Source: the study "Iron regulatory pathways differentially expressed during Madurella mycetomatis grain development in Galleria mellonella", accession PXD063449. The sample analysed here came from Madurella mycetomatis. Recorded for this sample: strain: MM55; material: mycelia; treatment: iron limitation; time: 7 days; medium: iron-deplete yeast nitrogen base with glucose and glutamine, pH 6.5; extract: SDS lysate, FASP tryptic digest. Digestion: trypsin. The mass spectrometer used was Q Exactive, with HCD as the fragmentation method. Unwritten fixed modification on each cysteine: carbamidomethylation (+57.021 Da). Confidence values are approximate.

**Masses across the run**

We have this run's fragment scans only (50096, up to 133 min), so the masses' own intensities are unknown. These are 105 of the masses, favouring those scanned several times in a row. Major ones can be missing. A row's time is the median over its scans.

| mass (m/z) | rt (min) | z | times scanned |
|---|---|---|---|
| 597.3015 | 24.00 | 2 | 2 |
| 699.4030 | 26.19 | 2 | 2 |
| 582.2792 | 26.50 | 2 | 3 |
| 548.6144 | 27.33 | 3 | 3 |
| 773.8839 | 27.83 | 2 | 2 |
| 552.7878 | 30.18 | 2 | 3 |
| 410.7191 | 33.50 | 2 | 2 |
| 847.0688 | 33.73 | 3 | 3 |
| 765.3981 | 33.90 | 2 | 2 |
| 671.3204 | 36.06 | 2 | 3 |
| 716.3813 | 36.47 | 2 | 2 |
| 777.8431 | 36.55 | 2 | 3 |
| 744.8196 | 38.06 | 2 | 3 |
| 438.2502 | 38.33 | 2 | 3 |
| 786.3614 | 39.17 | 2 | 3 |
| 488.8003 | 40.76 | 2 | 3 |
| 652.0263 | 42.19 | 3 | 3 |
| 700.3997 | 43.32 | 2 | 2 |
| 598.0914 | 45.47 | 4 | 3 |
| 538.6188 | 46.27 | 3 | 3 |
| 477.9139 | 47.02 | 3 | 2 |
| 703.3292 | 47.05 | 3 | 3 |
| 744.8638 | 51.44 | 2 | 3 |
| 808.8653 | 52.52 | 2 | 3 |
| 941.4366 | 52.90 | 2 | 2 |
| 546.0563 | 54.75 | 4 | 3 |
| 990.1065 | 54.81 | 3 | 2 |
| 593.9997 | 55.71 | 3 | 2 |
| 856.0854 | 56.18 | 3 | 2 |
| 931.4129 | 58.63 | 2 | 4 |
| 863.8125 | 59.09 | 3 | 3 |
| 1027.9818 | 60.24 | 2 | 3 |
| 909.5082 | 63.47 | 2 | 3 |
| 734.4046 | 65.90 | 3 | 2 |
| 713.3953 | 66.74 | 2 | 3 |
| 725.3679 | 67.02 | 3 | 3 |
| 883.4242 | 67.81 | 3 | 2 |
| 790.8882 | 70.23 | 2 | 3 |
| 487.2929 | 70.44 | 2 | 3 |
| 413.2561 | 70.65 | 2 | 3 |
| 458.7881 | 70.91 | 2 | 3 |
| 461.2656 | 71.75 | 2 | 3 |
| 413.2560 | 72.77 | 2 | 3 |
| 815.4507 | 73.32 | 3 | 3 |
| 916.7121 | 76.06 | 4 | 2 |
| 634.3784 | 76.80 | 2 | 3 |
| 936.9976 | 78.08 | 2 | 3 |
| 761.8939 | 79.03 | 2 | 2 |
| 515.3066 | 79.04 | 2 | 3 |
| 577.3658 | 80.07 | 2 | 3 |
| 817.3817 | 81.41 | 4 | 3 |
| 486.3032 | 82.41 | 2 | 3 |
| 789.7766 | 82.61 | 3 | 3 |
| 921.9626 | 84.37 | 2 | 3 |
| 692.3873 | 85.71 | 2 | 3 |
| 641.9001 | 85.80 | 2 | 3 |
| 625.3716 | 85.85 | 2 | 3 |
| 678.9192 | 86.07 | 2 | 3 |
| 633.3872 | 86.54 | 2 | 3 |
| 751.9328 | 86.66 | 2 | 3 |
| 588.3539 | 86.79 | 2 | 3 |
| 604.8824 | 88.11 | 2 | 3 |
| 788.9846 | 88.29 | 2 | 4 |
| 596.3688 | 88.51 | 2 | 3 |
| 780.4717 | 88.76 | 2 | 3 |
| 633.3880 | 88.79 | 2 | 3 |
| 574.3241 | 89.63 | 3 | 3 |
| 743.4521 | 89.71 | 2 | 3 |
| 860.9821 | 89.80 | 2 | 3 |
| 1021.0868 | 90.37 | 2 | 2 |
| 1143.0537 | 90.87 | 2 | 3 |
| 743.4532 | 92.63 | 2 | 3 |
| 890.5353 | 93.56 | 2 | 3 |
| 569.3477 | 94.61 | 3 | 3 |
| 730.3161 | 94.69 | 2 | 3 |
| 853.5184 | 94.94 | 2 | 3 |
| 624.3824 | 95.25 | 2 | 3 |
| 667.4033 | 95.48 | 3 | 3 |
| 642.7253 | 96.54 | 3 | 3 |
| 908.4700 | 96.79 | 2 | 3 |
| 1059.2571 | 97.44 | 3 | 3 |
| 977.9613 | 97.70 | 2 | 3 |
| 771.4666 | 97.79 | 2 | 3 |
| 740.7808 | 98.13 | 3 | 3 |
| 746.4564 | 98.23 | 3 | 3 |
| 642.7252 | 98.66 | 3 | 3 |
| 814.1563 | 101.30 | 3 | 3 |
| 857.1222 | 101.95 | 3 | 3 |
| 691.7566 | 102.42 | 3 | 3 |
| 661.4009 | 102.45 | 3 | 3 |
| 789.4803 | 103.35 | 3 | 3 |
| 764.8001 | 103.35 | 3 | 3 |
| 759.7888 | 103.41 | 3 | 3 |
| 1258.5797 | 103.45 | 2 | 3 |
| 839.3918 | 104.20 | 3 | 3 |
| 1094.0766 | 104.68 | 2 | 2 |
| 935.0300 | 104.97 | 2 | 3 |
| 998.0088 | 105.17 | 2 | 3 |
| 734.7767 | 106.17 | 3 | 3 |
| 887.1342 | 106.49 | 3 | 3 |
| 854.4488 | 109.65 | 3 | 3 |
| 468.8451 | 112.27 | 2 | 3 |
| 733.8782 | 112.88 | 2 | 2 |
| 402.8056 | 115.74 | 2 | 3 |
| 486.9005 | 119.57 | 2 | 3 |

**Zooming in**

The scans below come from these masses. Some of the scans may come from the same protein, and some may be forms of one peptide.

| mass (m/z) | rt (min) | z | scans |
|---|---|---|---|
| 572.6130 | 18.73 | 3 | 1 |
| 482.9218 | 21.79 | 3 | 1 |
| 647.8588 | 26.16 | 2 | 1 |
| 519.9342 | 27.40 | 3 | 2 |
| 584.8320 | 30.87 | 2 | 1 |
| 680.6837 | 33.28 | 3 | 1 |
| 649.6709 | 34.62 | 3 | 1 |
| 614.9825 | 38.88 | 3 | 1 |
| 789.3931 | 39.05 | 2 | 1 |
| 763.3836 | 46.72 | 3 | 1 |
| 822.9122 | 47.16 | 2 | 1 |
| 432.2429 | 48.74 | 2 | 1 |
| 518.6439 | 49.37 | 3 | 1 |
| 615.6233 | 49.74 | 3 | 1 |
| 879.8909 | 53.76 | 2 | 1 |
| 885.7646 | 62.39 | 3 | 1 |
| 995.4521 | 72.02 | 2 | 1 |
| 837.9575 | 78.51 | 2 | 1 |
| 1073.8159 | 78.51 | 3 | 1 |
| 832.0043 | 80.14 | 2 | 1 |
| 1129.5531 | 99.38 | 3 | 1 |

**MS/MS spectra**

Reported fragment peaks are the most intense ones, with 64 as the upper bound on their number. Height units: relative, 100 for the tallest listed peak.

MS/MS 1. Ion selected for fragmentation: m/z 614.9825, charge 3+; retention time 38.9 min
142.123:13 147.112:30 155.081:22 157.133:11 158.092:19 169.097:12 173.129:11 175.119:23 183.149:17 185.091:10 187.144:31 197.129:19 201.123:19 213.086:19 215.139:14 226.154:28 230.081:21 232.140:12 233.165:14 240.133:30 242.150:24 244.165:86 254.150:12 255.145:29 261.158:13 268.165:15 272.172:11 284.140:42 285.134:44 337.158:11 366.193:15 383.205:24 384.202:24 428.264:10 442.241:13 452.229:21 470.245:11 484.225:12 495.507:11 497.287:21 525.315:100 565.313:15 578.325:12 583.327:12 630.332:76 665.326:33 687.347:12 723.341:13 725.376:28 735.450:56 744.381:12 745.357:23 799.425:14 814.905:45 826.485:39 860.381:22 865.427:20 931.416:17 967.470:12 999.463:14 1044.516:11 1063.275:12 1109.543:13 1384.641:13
Peptide: LTALDRELADDGNNLGR
Conf.: 0.99
Ion assignments: 158.09: y1-NH3 | 175.12: y1 | 187.14: a2 | 197.13: b2-H2O | 215.14: b2 | 232.14: y2 | 268.17: b3-H2O | 442.24: y4-NH3 | 630.33: y6 | 665.33: y12^2+ | 745.36: y7 | 799.43: b7 | 814.91: y15^2+ | 860.38: y8 | 865.43: y16^2+ | 931.42: y9 | 1044.52: y10
Probable second peptide in the scan: LQAQHFPGTQPLPGVPR (3+), giving 242.15: b2 | 272.17: y2 | 428.26: y4 | 525.32: y5 | 725.38: b6 | 735.45: y7

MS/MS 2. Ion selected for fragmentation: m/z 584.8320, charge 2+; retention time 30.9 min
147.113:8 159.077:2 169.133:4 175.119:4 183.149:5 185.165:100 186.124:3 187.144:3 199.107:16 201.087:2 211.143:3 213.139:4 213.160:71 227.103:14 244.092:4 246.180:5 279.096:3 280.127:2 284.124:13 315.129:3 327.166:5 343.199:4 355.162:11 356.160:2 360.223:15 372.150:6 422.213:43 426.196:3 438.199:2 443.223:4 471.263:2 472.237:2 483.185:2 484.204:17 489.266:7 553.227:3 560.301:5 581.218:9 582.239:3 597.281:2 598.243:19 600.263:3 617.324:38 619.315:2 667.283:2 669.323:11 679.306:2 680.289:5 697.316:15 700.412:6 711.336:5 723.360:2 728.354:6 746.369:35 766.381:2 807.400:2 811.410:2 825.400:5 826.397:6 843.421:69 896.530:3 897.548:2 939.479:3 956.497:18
Peptide: VILPEGAENVK
Conf.: 0.99
Ion assignments: 147.11: y1 | 183.15: internal LP-CO | 185.17: a2 | 199.11: internal PE-CO | 201.09: internal AE | 211.14: internal LP | 213.16: b2 | 227.10: internal PE | 244.09: internal EN | 246.18: y2 | 284.12: internal PEG | 315.13: internal AEN | 343.20: y3-NH3 | 355.16: internal PEGA | 360.22: y3 | 372.15: internal GAEN | 422.21: y8^2+ | 472.24: y4-NH3 | 484.20: internal PEGAE | 489.27: y4 | 560.30: y5 | 598.24: internal PEGAEN | 617.32: y6 | 728.35: y7-H2O | 746.37: y7 | 825.40: y8-H2O | 826.40: y8-NH3 | 843.42: y8 | 939.48: y9-NH3 | 956.50: y9

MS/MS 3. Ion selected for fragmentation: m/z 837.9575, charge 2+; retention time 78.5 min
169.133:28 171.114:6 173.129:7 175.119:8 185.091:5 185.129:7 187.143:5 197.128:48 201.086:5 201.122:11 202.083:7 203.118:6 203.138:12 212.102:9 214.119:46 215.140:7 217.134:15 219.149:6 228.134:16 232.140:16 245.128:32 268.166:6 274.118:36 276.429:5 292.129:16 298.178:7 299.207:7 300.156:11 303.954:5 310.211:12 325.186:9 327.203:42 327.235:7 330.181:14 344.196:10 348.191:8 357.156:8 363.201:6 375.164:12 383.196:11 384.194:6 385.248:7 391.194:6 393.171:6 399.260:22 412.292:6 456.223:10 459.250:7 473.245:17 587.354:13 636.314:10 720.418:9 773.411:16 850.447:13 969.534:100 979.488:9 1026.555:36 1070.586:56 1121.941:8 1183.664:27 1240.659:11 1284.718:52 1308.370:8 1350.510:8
Peptide: GSFVTITPVGELLEGR
Conf.: 0.99
Ion assignments: 175.12: y1 | 232.14: y2 | 274.12: b3-H2O | 292.13: b3 | 298.18: internal TPV | 300.16: internal GEL | 330.18: internal FVT-H2O | 348.19: internal FVT | 363.20: a4 | 391.19: b4 | 587.35: y5 | 773.41: y7 | 969.53: y9 | 1070.59: y10 | 1183.66: y11 | 1284.72: y12

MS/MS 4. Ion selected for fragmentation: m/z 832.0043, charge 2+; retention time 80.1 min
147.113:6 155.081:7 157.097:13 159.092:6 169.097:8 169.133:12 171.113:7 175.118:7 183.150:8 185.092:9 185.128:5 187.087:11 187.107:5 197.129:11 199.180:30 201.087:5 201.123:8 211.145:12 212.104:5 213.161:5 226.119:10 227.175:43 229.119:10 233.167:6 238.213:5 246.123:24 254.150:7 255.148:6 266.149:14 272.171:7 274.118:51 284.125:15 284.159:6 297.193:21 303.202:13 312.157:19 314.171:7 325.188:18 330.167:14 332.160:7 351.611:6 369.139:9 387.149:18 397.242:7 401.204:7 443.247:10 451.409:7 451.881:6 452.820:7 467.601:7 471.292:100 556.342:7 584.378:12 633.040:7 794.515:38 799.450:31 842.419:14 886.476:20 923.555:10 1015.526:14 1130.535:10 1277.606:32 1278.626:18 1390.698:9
Peptide: LILTDLAEPIIPAGVK
Conf.: 0.99
Ion assignments: 147.11: y1 | 199.18: a2 | 226.12: internal PAG | 227.18: b2 | 303.20: y3 | 312.16: internal LTD-H2O | 314.17: internal LAE | 325.19: internal PAGV | 330.17: internal LTD | 401.20: internal TDLA | 443.25: internal ILTD | 471.29: y5 | 556.34: b5 | 584.38: y6 | 794.52: y8 | 923.56: y9
Probable second peptide in the scan: SWIFDESPFSPVPR (2+), giving 175.12: y1 | 272.17: y2 | 274.12: b2 | 799.45: y7 | 886.48: y8 | 1015.53: y9 | 1390.70: y12

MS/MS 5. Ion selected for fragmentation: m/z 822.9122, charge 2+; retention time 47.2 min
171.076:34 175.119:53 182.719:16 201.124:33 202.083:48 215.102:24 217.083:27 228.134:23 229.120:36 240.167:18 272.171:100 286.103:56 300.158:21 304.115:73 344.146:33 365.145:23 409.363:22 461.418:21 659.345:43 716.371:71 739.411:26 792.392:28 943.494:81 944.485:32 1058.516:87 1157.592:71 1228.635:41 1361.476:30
Peptide: STDLAVDNLGGAEIGGR
Conf.: 0.99
Ion assignments: 171.08: b2-H2O | 175.12: y1 | 201.12: internal DL-CO | 215.10: internal VD | 217.08: internal TD | 228.13: internal NL | 229.12: internal DL | 286.10: b3-H2O | 300.16: internal DLA | 304.12: b3 | 659.35: y7 | 716.37: y8 | 943.49: y10 | 1058.52: y11 | 1157.59: y12 | 1228.64: y13

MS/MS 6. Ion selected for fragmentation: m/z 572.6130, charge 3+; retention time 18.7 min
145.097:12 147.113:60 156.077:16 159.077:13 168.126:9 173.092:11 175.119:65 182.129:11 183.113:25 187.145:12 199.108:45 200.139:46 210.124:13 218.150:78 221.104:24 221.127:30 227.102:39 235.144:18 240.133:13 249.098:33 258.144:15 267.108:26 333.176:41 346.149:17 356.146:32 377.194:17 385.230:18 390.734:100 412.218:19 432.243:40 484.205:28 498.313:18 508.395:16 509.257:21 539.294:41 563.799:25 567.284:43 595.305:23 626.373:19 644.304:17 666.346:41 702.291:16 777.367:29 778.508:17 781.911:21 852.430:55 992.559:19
Peptide: ATKEHPEEQAYVDAK
Conf.: 0.99
Ion assignments: 145.10: a2 | 147.11: y1 | 173.09: b2 | 200.14: y2-H2O | 218.15: y2 | 333.18: y3 | 356.15: internal PEE | 412.22: b4-H2O | 432.24: y4 | 484.21: internal PEEQ | 539.29: a5 | 567.28: b5 | 595.31: y5 | 666.35: y6 | 777.37: y7-NH3

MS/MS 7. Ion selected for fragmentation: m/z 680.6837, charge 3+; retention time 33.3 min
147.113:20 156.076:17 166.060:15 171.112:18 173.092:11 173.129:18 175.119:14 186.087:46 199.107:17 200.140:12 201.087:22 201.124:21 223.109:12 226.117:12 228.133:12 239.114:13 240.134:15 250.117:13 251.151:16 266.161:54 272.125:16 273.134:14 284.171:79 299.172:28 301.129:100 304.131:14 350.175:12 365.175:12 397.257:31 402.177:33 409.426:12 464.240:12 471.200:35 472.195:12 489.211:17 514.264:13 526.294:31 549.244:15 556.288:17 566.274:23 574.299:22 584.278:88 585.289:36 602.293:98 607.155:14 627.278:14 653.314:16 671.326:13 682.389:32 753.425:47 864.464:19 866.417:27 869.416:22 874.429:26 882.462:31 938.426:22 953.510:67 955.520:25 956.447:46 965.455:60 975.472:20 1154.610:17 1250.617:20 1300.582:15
Peptide: YHTSIPTSSIAEAGVEIHK
Conf.: 0.99
Ion assignments: 147.11: y1 | 171.11: internal PT-CO | 173.09: internal AE-CO | 173.13: internal SI-CO | 199.11: internal PT | 201.09: internal AE | 201.12: internal SI | 228.13: internal AGV | 239.11: internal HT | 251.15: internal IH | 266.16: y2-H2O | 272.13: internal AEA | 273.13: a2 | 284.17: y2 | 301.13: b2 | 350.18: b6^2+ | 397.26: y3 | 402.18: b3 | 471.20: b4-H2O | 489.21: b4 | 526.29: y4 | 574.30: a5 | 584.28: b5-H2O | 602.29: b5 | 682.39: y6 | 753.43: y7 | 864.46: y8-H2O | 869.42: b8-H2O | 882.46: y8 | 953.51: y9 | 956.45: b9-H2O

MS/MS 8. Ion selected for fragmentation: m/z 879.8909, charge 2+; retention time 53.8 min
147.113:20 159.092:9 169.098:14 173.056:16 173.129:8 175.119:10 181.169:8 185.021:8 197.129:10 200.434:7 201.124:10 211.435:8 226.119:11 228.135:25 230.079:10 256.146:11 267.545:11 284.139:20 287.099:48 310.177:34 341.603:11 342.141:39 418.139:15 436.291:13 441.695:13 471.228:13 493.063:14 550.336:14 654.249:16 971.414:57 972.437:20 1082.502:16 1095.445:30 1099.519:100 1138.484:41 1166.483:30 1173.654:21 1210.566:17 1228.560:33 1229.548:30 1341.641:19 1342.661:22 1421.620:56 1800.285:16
Peptide: no confident match

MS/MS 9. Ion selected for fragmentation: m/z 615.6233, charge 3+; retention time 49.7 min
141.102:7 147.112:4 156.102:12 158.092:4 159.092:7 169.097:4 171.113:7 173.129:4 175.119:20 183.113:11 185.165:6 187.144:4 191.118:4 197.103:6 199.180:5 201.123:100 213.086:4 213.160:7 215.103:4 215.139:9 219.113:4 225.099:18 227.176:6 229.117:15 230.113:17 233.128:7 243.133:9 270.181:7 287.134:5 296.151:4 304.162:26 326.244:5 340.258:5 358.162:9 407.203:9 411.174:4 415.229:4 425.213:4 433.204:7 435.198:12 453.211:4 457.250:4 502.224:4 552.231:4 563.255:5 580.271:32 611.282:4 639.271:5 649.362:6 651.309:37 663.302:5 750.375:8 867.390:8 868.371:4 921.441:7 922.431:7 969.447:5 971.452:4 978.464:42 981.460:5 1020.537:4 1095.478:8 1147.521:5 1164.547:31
Peptide: DIEVSHWGGNVAFEER
Conf.: 0.99
Ion assignments: 158.09: y1-NH3 | 159.09: imm(W) | 171.11: internal VA | 175.12: y1 | 191.12: internal AF-CO | 197.10: internal SH-CO | 201.12: a2 | 215.14: internal IE-CO | 219.11: internal AF | 225.10: internal SH | 229.12: b2 | 243.13: internal IE | 287.13: y2-NH3 | 304.16: y2 | 358.16: b3 | 411.17: internal SHW | 433.20: y3 | 453.21: internal EVSH | 563.26: y4-NH3 | 580.27: y4 | 651.31: y5 | 663.30: b6-H2O | 750.38: y6 | 867.39: b7 | 921.44: y8 | 978.46: y9 | 981.46: b9 | 1095.48: b10 | 1147.52: y10-NH3 | 1164.55: y10

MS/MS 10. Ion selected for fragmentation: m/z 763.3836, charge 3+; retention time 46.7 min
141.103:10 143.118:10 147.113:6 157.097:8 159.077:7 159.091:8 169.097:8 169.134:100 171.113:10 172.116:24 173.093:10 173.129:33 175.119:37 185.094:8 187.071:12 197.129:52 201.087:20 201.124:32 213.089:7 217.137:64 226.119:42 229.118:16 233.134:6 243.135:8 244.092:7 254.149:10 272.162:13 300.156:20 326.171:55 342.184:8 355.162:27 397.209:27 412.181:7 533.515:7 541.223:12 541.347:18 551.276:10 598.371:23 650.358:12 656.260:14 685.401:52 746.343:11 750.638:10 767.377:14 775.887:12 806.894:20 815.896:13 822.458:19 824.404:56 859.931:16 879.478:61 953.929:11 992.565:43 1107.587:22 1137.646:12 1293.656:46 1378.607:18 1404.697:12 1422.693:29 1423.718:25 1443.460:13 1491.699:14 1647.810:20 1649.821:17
Peptide: MLPVEAPQEGEDLGHSGGPLVR
Conf.: 0.99
Ion assignments: 141.10: internal AP-CO | 143.12: internal LG-CO | 159.08: internal EG-CO | 169.10: internal AP | 169.13: internal PV-CO | 171.11: internal LG | 173.09: internal EA-CO | 175.12: y1 | 187.07: internal EG | 197.13: internal PV | 201.09: internal EA | 201.12: internal VE-CO | 217.14: a2 | 226.12: internal PQ | 229.12: internal VE | 300.16: internal VEA | 326.17: internal PVE | 342.18: b3 | 355.16: internal PQE | 397.21: internal PVEA | 412.18: internal PQEG | 541.22: internal PQEGE | 541.35: y5 | 598.37: y6 | 685.40: y7 | 767.38: y15-NH3^2+ | 775.89: y15^2+ | 815.90: y16-NH3^2+ | 822.46: y8 | 824.40: y16^2+ | 859.93: y17^2+ | 879.48: y9 | 992.57: y10 | 1107.59: y11 | 1293.66: y13 | 1404.70: y14-H2O | 1422.69: y14 | 1647.81: y16

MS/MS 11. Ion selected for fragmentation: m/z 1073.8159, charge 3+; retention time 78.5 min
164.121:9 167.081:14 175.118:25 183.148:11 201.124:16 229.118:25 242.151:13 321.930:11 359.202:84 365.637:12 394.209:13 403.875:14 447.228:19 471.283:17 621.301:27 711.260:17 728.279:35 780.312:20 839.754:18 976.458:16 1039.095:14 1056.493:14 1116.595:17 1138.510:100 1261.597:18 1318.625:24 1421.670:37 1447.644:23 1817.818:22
Peptide: DLIQEDEVQPGTNENDPSVPSAFDFDPSR isolated at M+1
Conf.: 0.35
Alternatives: DLIQEDEVQPGTN[Deamidated]ENDPSVPSAFDFDPSR, probability 0.10; DLIQEDEVQPGTNEN[Deamidated]DPSVPSAFDFDPSR, probability 0.05
Ion assignments, assuming the first: 175.12: y1 | 201.12: a2 | 229.12: b2 | 242.15: internal IQ | 359.20: y3 | 621.30: y5 | 1138.51: y10 | 1421.67: y13

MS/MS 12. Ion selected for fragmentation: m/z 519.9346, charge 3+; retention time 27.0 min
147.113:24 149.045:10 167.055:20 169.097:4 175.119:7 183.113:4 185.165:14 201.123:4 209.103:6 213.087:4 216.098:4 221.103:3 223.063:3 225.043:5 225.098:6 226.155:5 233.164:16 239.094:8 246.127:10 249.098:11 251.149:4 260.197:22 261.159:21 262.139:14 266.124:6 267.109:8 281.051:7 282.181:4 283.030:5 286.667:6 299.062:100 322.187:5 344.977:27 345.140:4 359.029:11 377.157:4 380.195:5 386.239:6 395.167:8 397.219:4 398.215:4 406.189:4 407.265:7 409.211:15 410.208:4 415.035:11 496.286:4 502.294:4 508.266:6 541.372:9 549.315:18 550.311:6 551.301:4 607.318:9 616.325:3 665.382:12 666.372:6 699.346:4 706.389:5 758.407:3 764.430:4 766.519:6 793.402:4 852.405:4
Peptide: VLEHQVSQEVFDK
Conf.: 0.99
Ion assignments: 147.11: y1 | 185.17: a2 | 246.13: y4-NH3^2+ | 262.14: y2 | 397.22: b7^2+ | 409.21: y3 | 607.32: b5 | 706.39: b6 | 852.41: y7

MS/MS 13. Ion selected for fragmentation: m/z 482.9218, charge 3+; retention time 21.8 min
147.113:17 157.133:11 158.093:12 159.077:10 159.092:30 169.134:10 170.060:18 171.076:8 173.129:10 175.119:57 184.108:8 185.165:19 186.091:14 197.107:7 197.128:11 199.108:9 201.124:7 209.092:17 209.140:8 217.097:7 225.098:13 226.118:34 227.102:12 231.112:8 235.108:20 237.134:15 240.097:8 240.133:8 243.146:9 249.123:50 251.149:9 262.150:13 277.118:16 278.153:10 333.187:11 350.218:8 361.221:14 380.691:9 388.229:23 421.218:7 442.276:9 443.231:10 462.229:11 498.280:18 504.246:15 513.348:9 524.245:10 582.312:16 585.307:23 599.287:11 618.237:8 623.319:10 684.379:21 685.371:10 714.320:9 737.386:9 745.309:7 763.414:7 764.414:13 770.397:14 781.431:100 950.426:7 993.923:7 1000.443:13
Peptide: FEFNKPVSHVSR
Conf.: 0.99
Ion assignments: 158.09: y1-NH3 | 175.12: y1 | 249.12: a2 | 262.15: y2 | 277.12: b2 | 361.22: y3 | 421.22: internal PVSH | 498.28: y4 | 585.31: y5 | 684.38: y6 | 763.41: y7-H2O | 781.43: y7

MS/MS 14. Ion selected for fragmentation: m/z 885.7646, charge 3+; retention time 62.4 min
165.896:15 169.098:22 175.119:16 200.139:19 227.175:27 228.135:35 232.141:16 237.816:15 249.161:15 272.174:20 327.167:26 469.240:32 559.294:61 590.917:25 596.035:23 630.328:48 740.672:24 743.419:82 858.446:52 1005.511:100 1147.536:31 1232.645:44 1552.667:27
Peptide: no confident match

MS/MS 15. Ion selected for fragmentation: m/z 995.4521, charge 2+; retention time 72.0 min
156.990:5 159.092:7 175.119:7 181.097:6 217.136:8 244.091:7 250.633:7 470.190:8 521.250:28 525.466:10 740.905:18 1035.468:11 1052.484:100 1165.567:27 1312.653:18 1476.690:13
Peptide: AAQDEYFLPFTADQMSR
Conf.: 0.90
Ion assignments: 175.12: y1 | 244.09: internal QD | 521.25: y4 | 1035.47: b9 | 1052.48: y9 | 1165.57: y10

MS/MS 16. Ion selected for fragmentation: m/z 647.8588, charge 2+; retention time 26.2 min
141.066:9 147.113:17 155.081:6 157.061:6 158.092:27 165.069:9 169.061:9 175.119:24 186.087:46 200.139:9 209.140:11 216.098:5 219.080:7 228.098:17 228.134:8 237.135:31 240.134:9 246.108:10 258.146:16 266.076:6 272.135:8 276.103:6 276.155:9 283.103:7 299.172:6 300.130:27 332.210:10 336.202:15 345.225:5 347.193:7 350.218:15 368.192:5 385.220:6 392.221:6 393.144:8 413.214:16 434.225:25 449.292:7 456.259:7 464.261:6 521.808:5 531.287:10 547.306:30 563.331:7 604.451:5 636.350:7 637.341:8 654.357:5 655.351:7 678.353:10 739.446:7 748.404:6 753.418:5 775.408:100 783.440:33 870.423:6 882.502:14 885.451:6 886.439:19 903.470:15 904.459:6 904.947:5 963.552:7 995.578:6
Peptide: NANLVHVISAEK
Conf.: 0.99
Ion assignments: 147.11: y1 | 158.09: a2 | 169.06: b2-NH3 | 186.09: b2 | 258.15: y2-H2O | 272.14: a3 | 276.16: y2 | 283.10: b3-NH3 | 299.17: internal ANL | 300.13: b3 | 336.20: internal VHV | 347.19: y3 | 350.22: internal LVH | 385.22: a4 | 392.22: y7^2+ | 413.21: b4 | 434.23: y4 | 464.26: internal NLVH | 547.31: y5 | 748.40: b7 | 783.44: y7 | 882.50: y8 | 995.58: y9

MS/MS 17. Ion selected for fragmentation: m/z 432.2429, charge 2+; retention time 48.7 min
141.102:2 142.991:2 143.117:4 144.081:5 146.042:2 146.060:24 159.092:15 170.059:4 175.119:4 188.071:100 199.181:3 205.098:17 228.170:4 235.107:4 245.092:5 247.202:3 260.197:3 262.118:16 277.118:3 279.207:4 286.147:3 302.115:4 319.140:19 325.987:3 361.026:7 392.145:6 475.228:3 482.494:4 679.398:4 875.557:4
Peptide: unknown

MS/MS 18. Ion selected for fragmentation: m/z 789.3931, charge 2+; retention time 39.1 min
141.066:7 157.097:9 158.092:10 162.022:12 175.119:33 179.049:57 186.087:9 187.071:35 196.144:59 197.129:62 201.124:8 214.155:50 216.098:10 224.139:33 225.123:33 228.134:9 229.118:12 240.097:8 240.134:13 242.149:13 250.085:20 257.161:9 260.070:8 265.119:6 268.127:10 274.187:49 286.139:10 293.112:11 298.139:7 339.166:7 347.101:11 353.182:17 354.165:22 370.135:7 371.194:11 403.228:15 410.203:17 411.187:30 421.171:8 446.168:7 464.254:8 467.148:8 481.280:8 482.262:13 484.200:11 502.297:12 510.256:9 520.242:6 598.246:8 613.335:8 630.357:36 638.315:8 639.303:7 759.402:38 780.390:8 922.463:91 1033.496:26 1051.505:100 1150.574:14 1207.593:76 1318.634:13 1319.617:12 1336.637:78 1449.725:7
Peptide: QLEGVEYEQVEVR
Conf.: 0.99
Ion assignments: 157.10: internal GV | 158.09: y1-NH3 | 175.12: y1 | 187.07: internal EG | 201.12: internal VE-CO | 214.16: a2 | 224.14: b2-H2O | 225.12: b2-NH3 | 228.13: internal QV | 229.12: internal VE | 242.15: b2 | 257.16: y2-NH3 | 265.12: internal EY-CO | 268.13: internal EGV-H2O | 274.19: y2 | 286.14: internal EGV | 293.11: internal EY | 353.18: b3-H2O | 354.17: b3-NH3 | 371.19: b3 | 403.23: y3 | 410.20: b4-H2O | 411.19: b4-NH3 | 421.17: internal YEQ | 502.30: y4 | 510.26: b5-NH3 | 520.24: internal YEQV | 613.34: y5-NH3 | 630.36: y5 | 638.32: b6-H2O | 639.30: b6-NH3 | 759.40: y6 | 780.39: p-H2O^2+ | 922.46: y7 | 1033.50: y8-H2O | 1051.51: y8 | 1150.57: y9 | 1207.59: y10 | 1318.63: y11-H2O | 1319.62: y11-NH3 | 1336.64: y11 | 1449.73: y12

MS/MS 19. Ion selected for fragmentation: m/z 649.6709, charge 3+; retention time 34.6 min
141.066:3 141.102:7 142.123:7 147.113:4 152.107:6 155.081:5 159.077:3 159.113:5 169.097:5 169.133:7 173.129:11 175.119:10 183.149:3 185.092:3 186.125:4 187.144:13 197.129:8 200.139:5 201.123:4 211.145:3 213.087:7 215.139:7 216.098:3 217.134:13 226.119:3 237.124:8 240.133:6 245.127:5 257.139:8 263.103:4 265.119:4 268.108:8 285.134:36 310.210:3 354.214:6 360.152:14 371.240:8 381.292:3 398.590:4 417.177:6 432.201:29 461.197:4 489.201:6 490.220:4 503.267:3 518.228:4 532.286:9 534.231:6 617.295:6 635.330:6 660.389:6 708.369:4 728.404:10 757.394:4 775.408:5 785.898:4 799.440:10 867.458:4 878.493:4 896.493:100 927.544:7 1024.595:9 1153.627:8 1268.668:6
Peptide: LTYGPFDEKPAGATQPVR
Conf.: 0.99
Ion assignments: 141.10: internal PA-CO | 155.08: internal GP | 169.10: internal PA | 175.12: y1 | 186.13: y3^2+ | 187.14: a2 | 197.13: b2-H2O | 215.14: b2 | 217.13: internal PF-CO | 226.12: internal QP | 237.12: internal TY-CO | 245.13: internal PF | 263.10: internal FD | 265.12: internal TY | 354.21: y3-NH3 | 371.24: y3 | 417.18: internal GPFD | 489.20: internal PFDE | 532.29: b5 | 617.30: internal PFDEK | 708.37: y13^2+ | 728.40: y7 | 799.44: y8 | 878.49: y9-H2O | 896.49: y9 | 1024.60: y10 | 1153.63: y11 | 1268.67: y12

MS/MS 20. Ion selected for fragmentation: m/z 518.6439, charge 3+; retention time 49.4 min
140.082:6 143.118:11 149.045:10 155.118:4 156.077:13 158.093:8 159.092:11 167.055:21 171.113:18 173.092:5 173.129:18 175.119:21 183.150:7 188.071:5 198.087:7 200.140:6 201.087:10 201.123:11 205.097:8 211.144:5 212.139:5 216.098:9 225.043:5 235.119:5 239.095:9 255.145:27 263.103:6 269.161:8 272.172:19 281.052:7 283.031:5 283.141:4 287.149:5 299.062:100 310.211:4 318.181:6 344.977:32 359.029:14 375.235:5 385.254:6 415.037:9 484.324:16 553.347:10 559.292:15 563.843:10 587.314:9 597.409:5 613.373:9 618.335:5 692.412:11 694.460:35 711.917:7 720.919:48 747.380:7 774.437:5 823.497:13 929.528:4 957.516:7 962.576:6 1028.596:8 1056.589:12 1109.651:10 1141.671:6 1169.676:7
Peptide: none found

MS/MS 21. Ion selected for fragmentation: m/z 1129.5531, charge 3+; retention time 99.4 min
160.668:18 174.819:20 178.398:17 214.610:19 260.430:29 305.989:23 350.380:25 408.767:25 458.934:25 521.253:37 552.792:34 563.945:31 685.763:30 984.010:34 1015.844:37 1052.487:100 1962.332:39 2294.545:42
Peptide: ENINVLIENIDKAAQDEYFLPFTADQMSR isolated at M+2
Conf.: 0.55
Ion assignments: 521.25: y4 | 1052.49: y9

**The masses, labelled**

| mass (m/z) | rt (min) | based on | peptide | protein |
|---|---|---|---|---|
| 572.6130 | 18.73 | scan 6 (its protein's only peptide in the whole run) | ATKEHPEEQAYVDAK | Bystin (A0A175VQI1) (rests on one peptide) |
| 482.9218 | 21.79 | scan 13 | FEFNKPVSHVSR | Dolichyl-diphosphooligosaccharide--protein glycosyltransferase subunit 1 (A0A175W5F8) |
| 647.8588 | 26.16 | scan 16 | NANLVHVISAEK | Dolichyl-diphosphooligosaccharide--protein glycosyltransferase subunit 1 (A0A175W5F8) |
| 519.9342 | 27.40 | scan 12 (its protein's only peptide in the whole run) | VLEHQVSQEVFDK | CAAX prenyl protease (A0A175VPL0) (rests on one peptide) |
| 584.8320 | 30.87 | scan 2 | VILPEGAENVK | Dolichyl-diphosphooligosaccharide--protein glycosyltransferase subunit 1 (A0A175W5F8) |
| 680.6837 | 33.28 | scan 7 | YHTSIPTSSIAEAGVEIHK | Dolichyl-diphosphooligosaccharide--protein glycosyltransferase subunit 1 (A0A175W5F8) |
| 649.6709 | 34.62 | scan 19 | LTYGPFDEKPAGATQPVR | Dolichyl-diphosphooligosaccharide--protein glycosyltransferase subunit 1 (A0A175W5F8) |
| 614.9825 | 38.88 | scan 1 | LTALDRELADDGNNLGR | Pantoate--beta-alanine ligase (A0A175VUB2) |
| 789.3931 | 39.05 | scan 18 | QLEGVEYEQVEVR | Dolichyl-diphosphooligosaccharide--protein glycosyltransferase subunit 1 (A0A175W5F8) |
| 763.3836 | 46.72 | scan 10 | MLPVEAPQEGEDLGHSGGPLVR | Pantoate--beta-alanine ligase (A0A175VUB2) |
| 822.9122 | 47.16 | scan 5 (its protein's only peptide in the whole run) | STDLAVDNLGGAEIGGR | RNA-binding motif protein, X-linked 2 (A0A175WFV5) (rests on one peptide) |
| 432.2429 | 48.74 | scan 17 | unknown | - |
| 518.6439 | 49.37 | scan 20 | unknown | - |
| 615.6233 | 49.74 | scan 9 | DIEVSHWGGNVAFEER | Dolichyl-diphosphooligosaccharide--protein glycosyltransferase subunit 1 (A0A175W5F8) |
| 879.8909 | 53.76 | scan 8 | unknown | - |
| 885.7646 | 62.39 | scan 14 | unknown | - |
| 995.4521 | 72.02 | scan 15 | AAQDEYFLPFTADQMSR | Dolichyl-diphosphooligosaccharide--protein glycosyltransferase subunit 1 (A0A175W5F8) |
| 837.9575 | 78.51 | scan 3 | GSFVTITPVGELLEGR | Pantoate--beta-alanine ligase (A0A175VUB2) |
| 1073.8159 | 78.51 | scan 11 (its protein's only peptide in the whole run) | DLIQEDEVQPGTNENDPSVPSAFDFDPSR isolated at M+1 (only a guess) | Bystin (A0A175VQI1), if the peptide is right (rests on one peptide) |
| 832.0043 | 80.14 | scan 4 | LILTDLAEPIIPAGVK | UDP-arabinose 4-epimerase 4 (A0A175W419) |
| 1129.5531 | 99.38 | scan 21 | ENINVLIENIDKAAQDEYFLPFTADQMSR isolated at M+2 (uncertain) | Dolichyl-diphosphooligosaccharide--protein glycosyltransferase subunit 1 (A0A175W5F8), if the peptide is right |

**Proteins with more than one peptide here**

- Scans 1, 3 and 10: 3 peptides of Pantoate--beta-alanine ligase (MMYC01_208066, A0A175VUB2). These scans cover residues 102-118, 144-159 and 322-343 of its 354 residues.
- Scans 2, 7, 9, 13, 15, 16, 18 and 19: 8 peptides of Dolichyl-diphosphooligosaccharide--protein glycosyltransferase subunit 1 (MMYC01_204573, A0A175W5F8). These scans cover residues 44-55, 72-88, 213-230, 233-244, 248-263 and 380-422 of its 492 residues. Scan 21 may belong here too.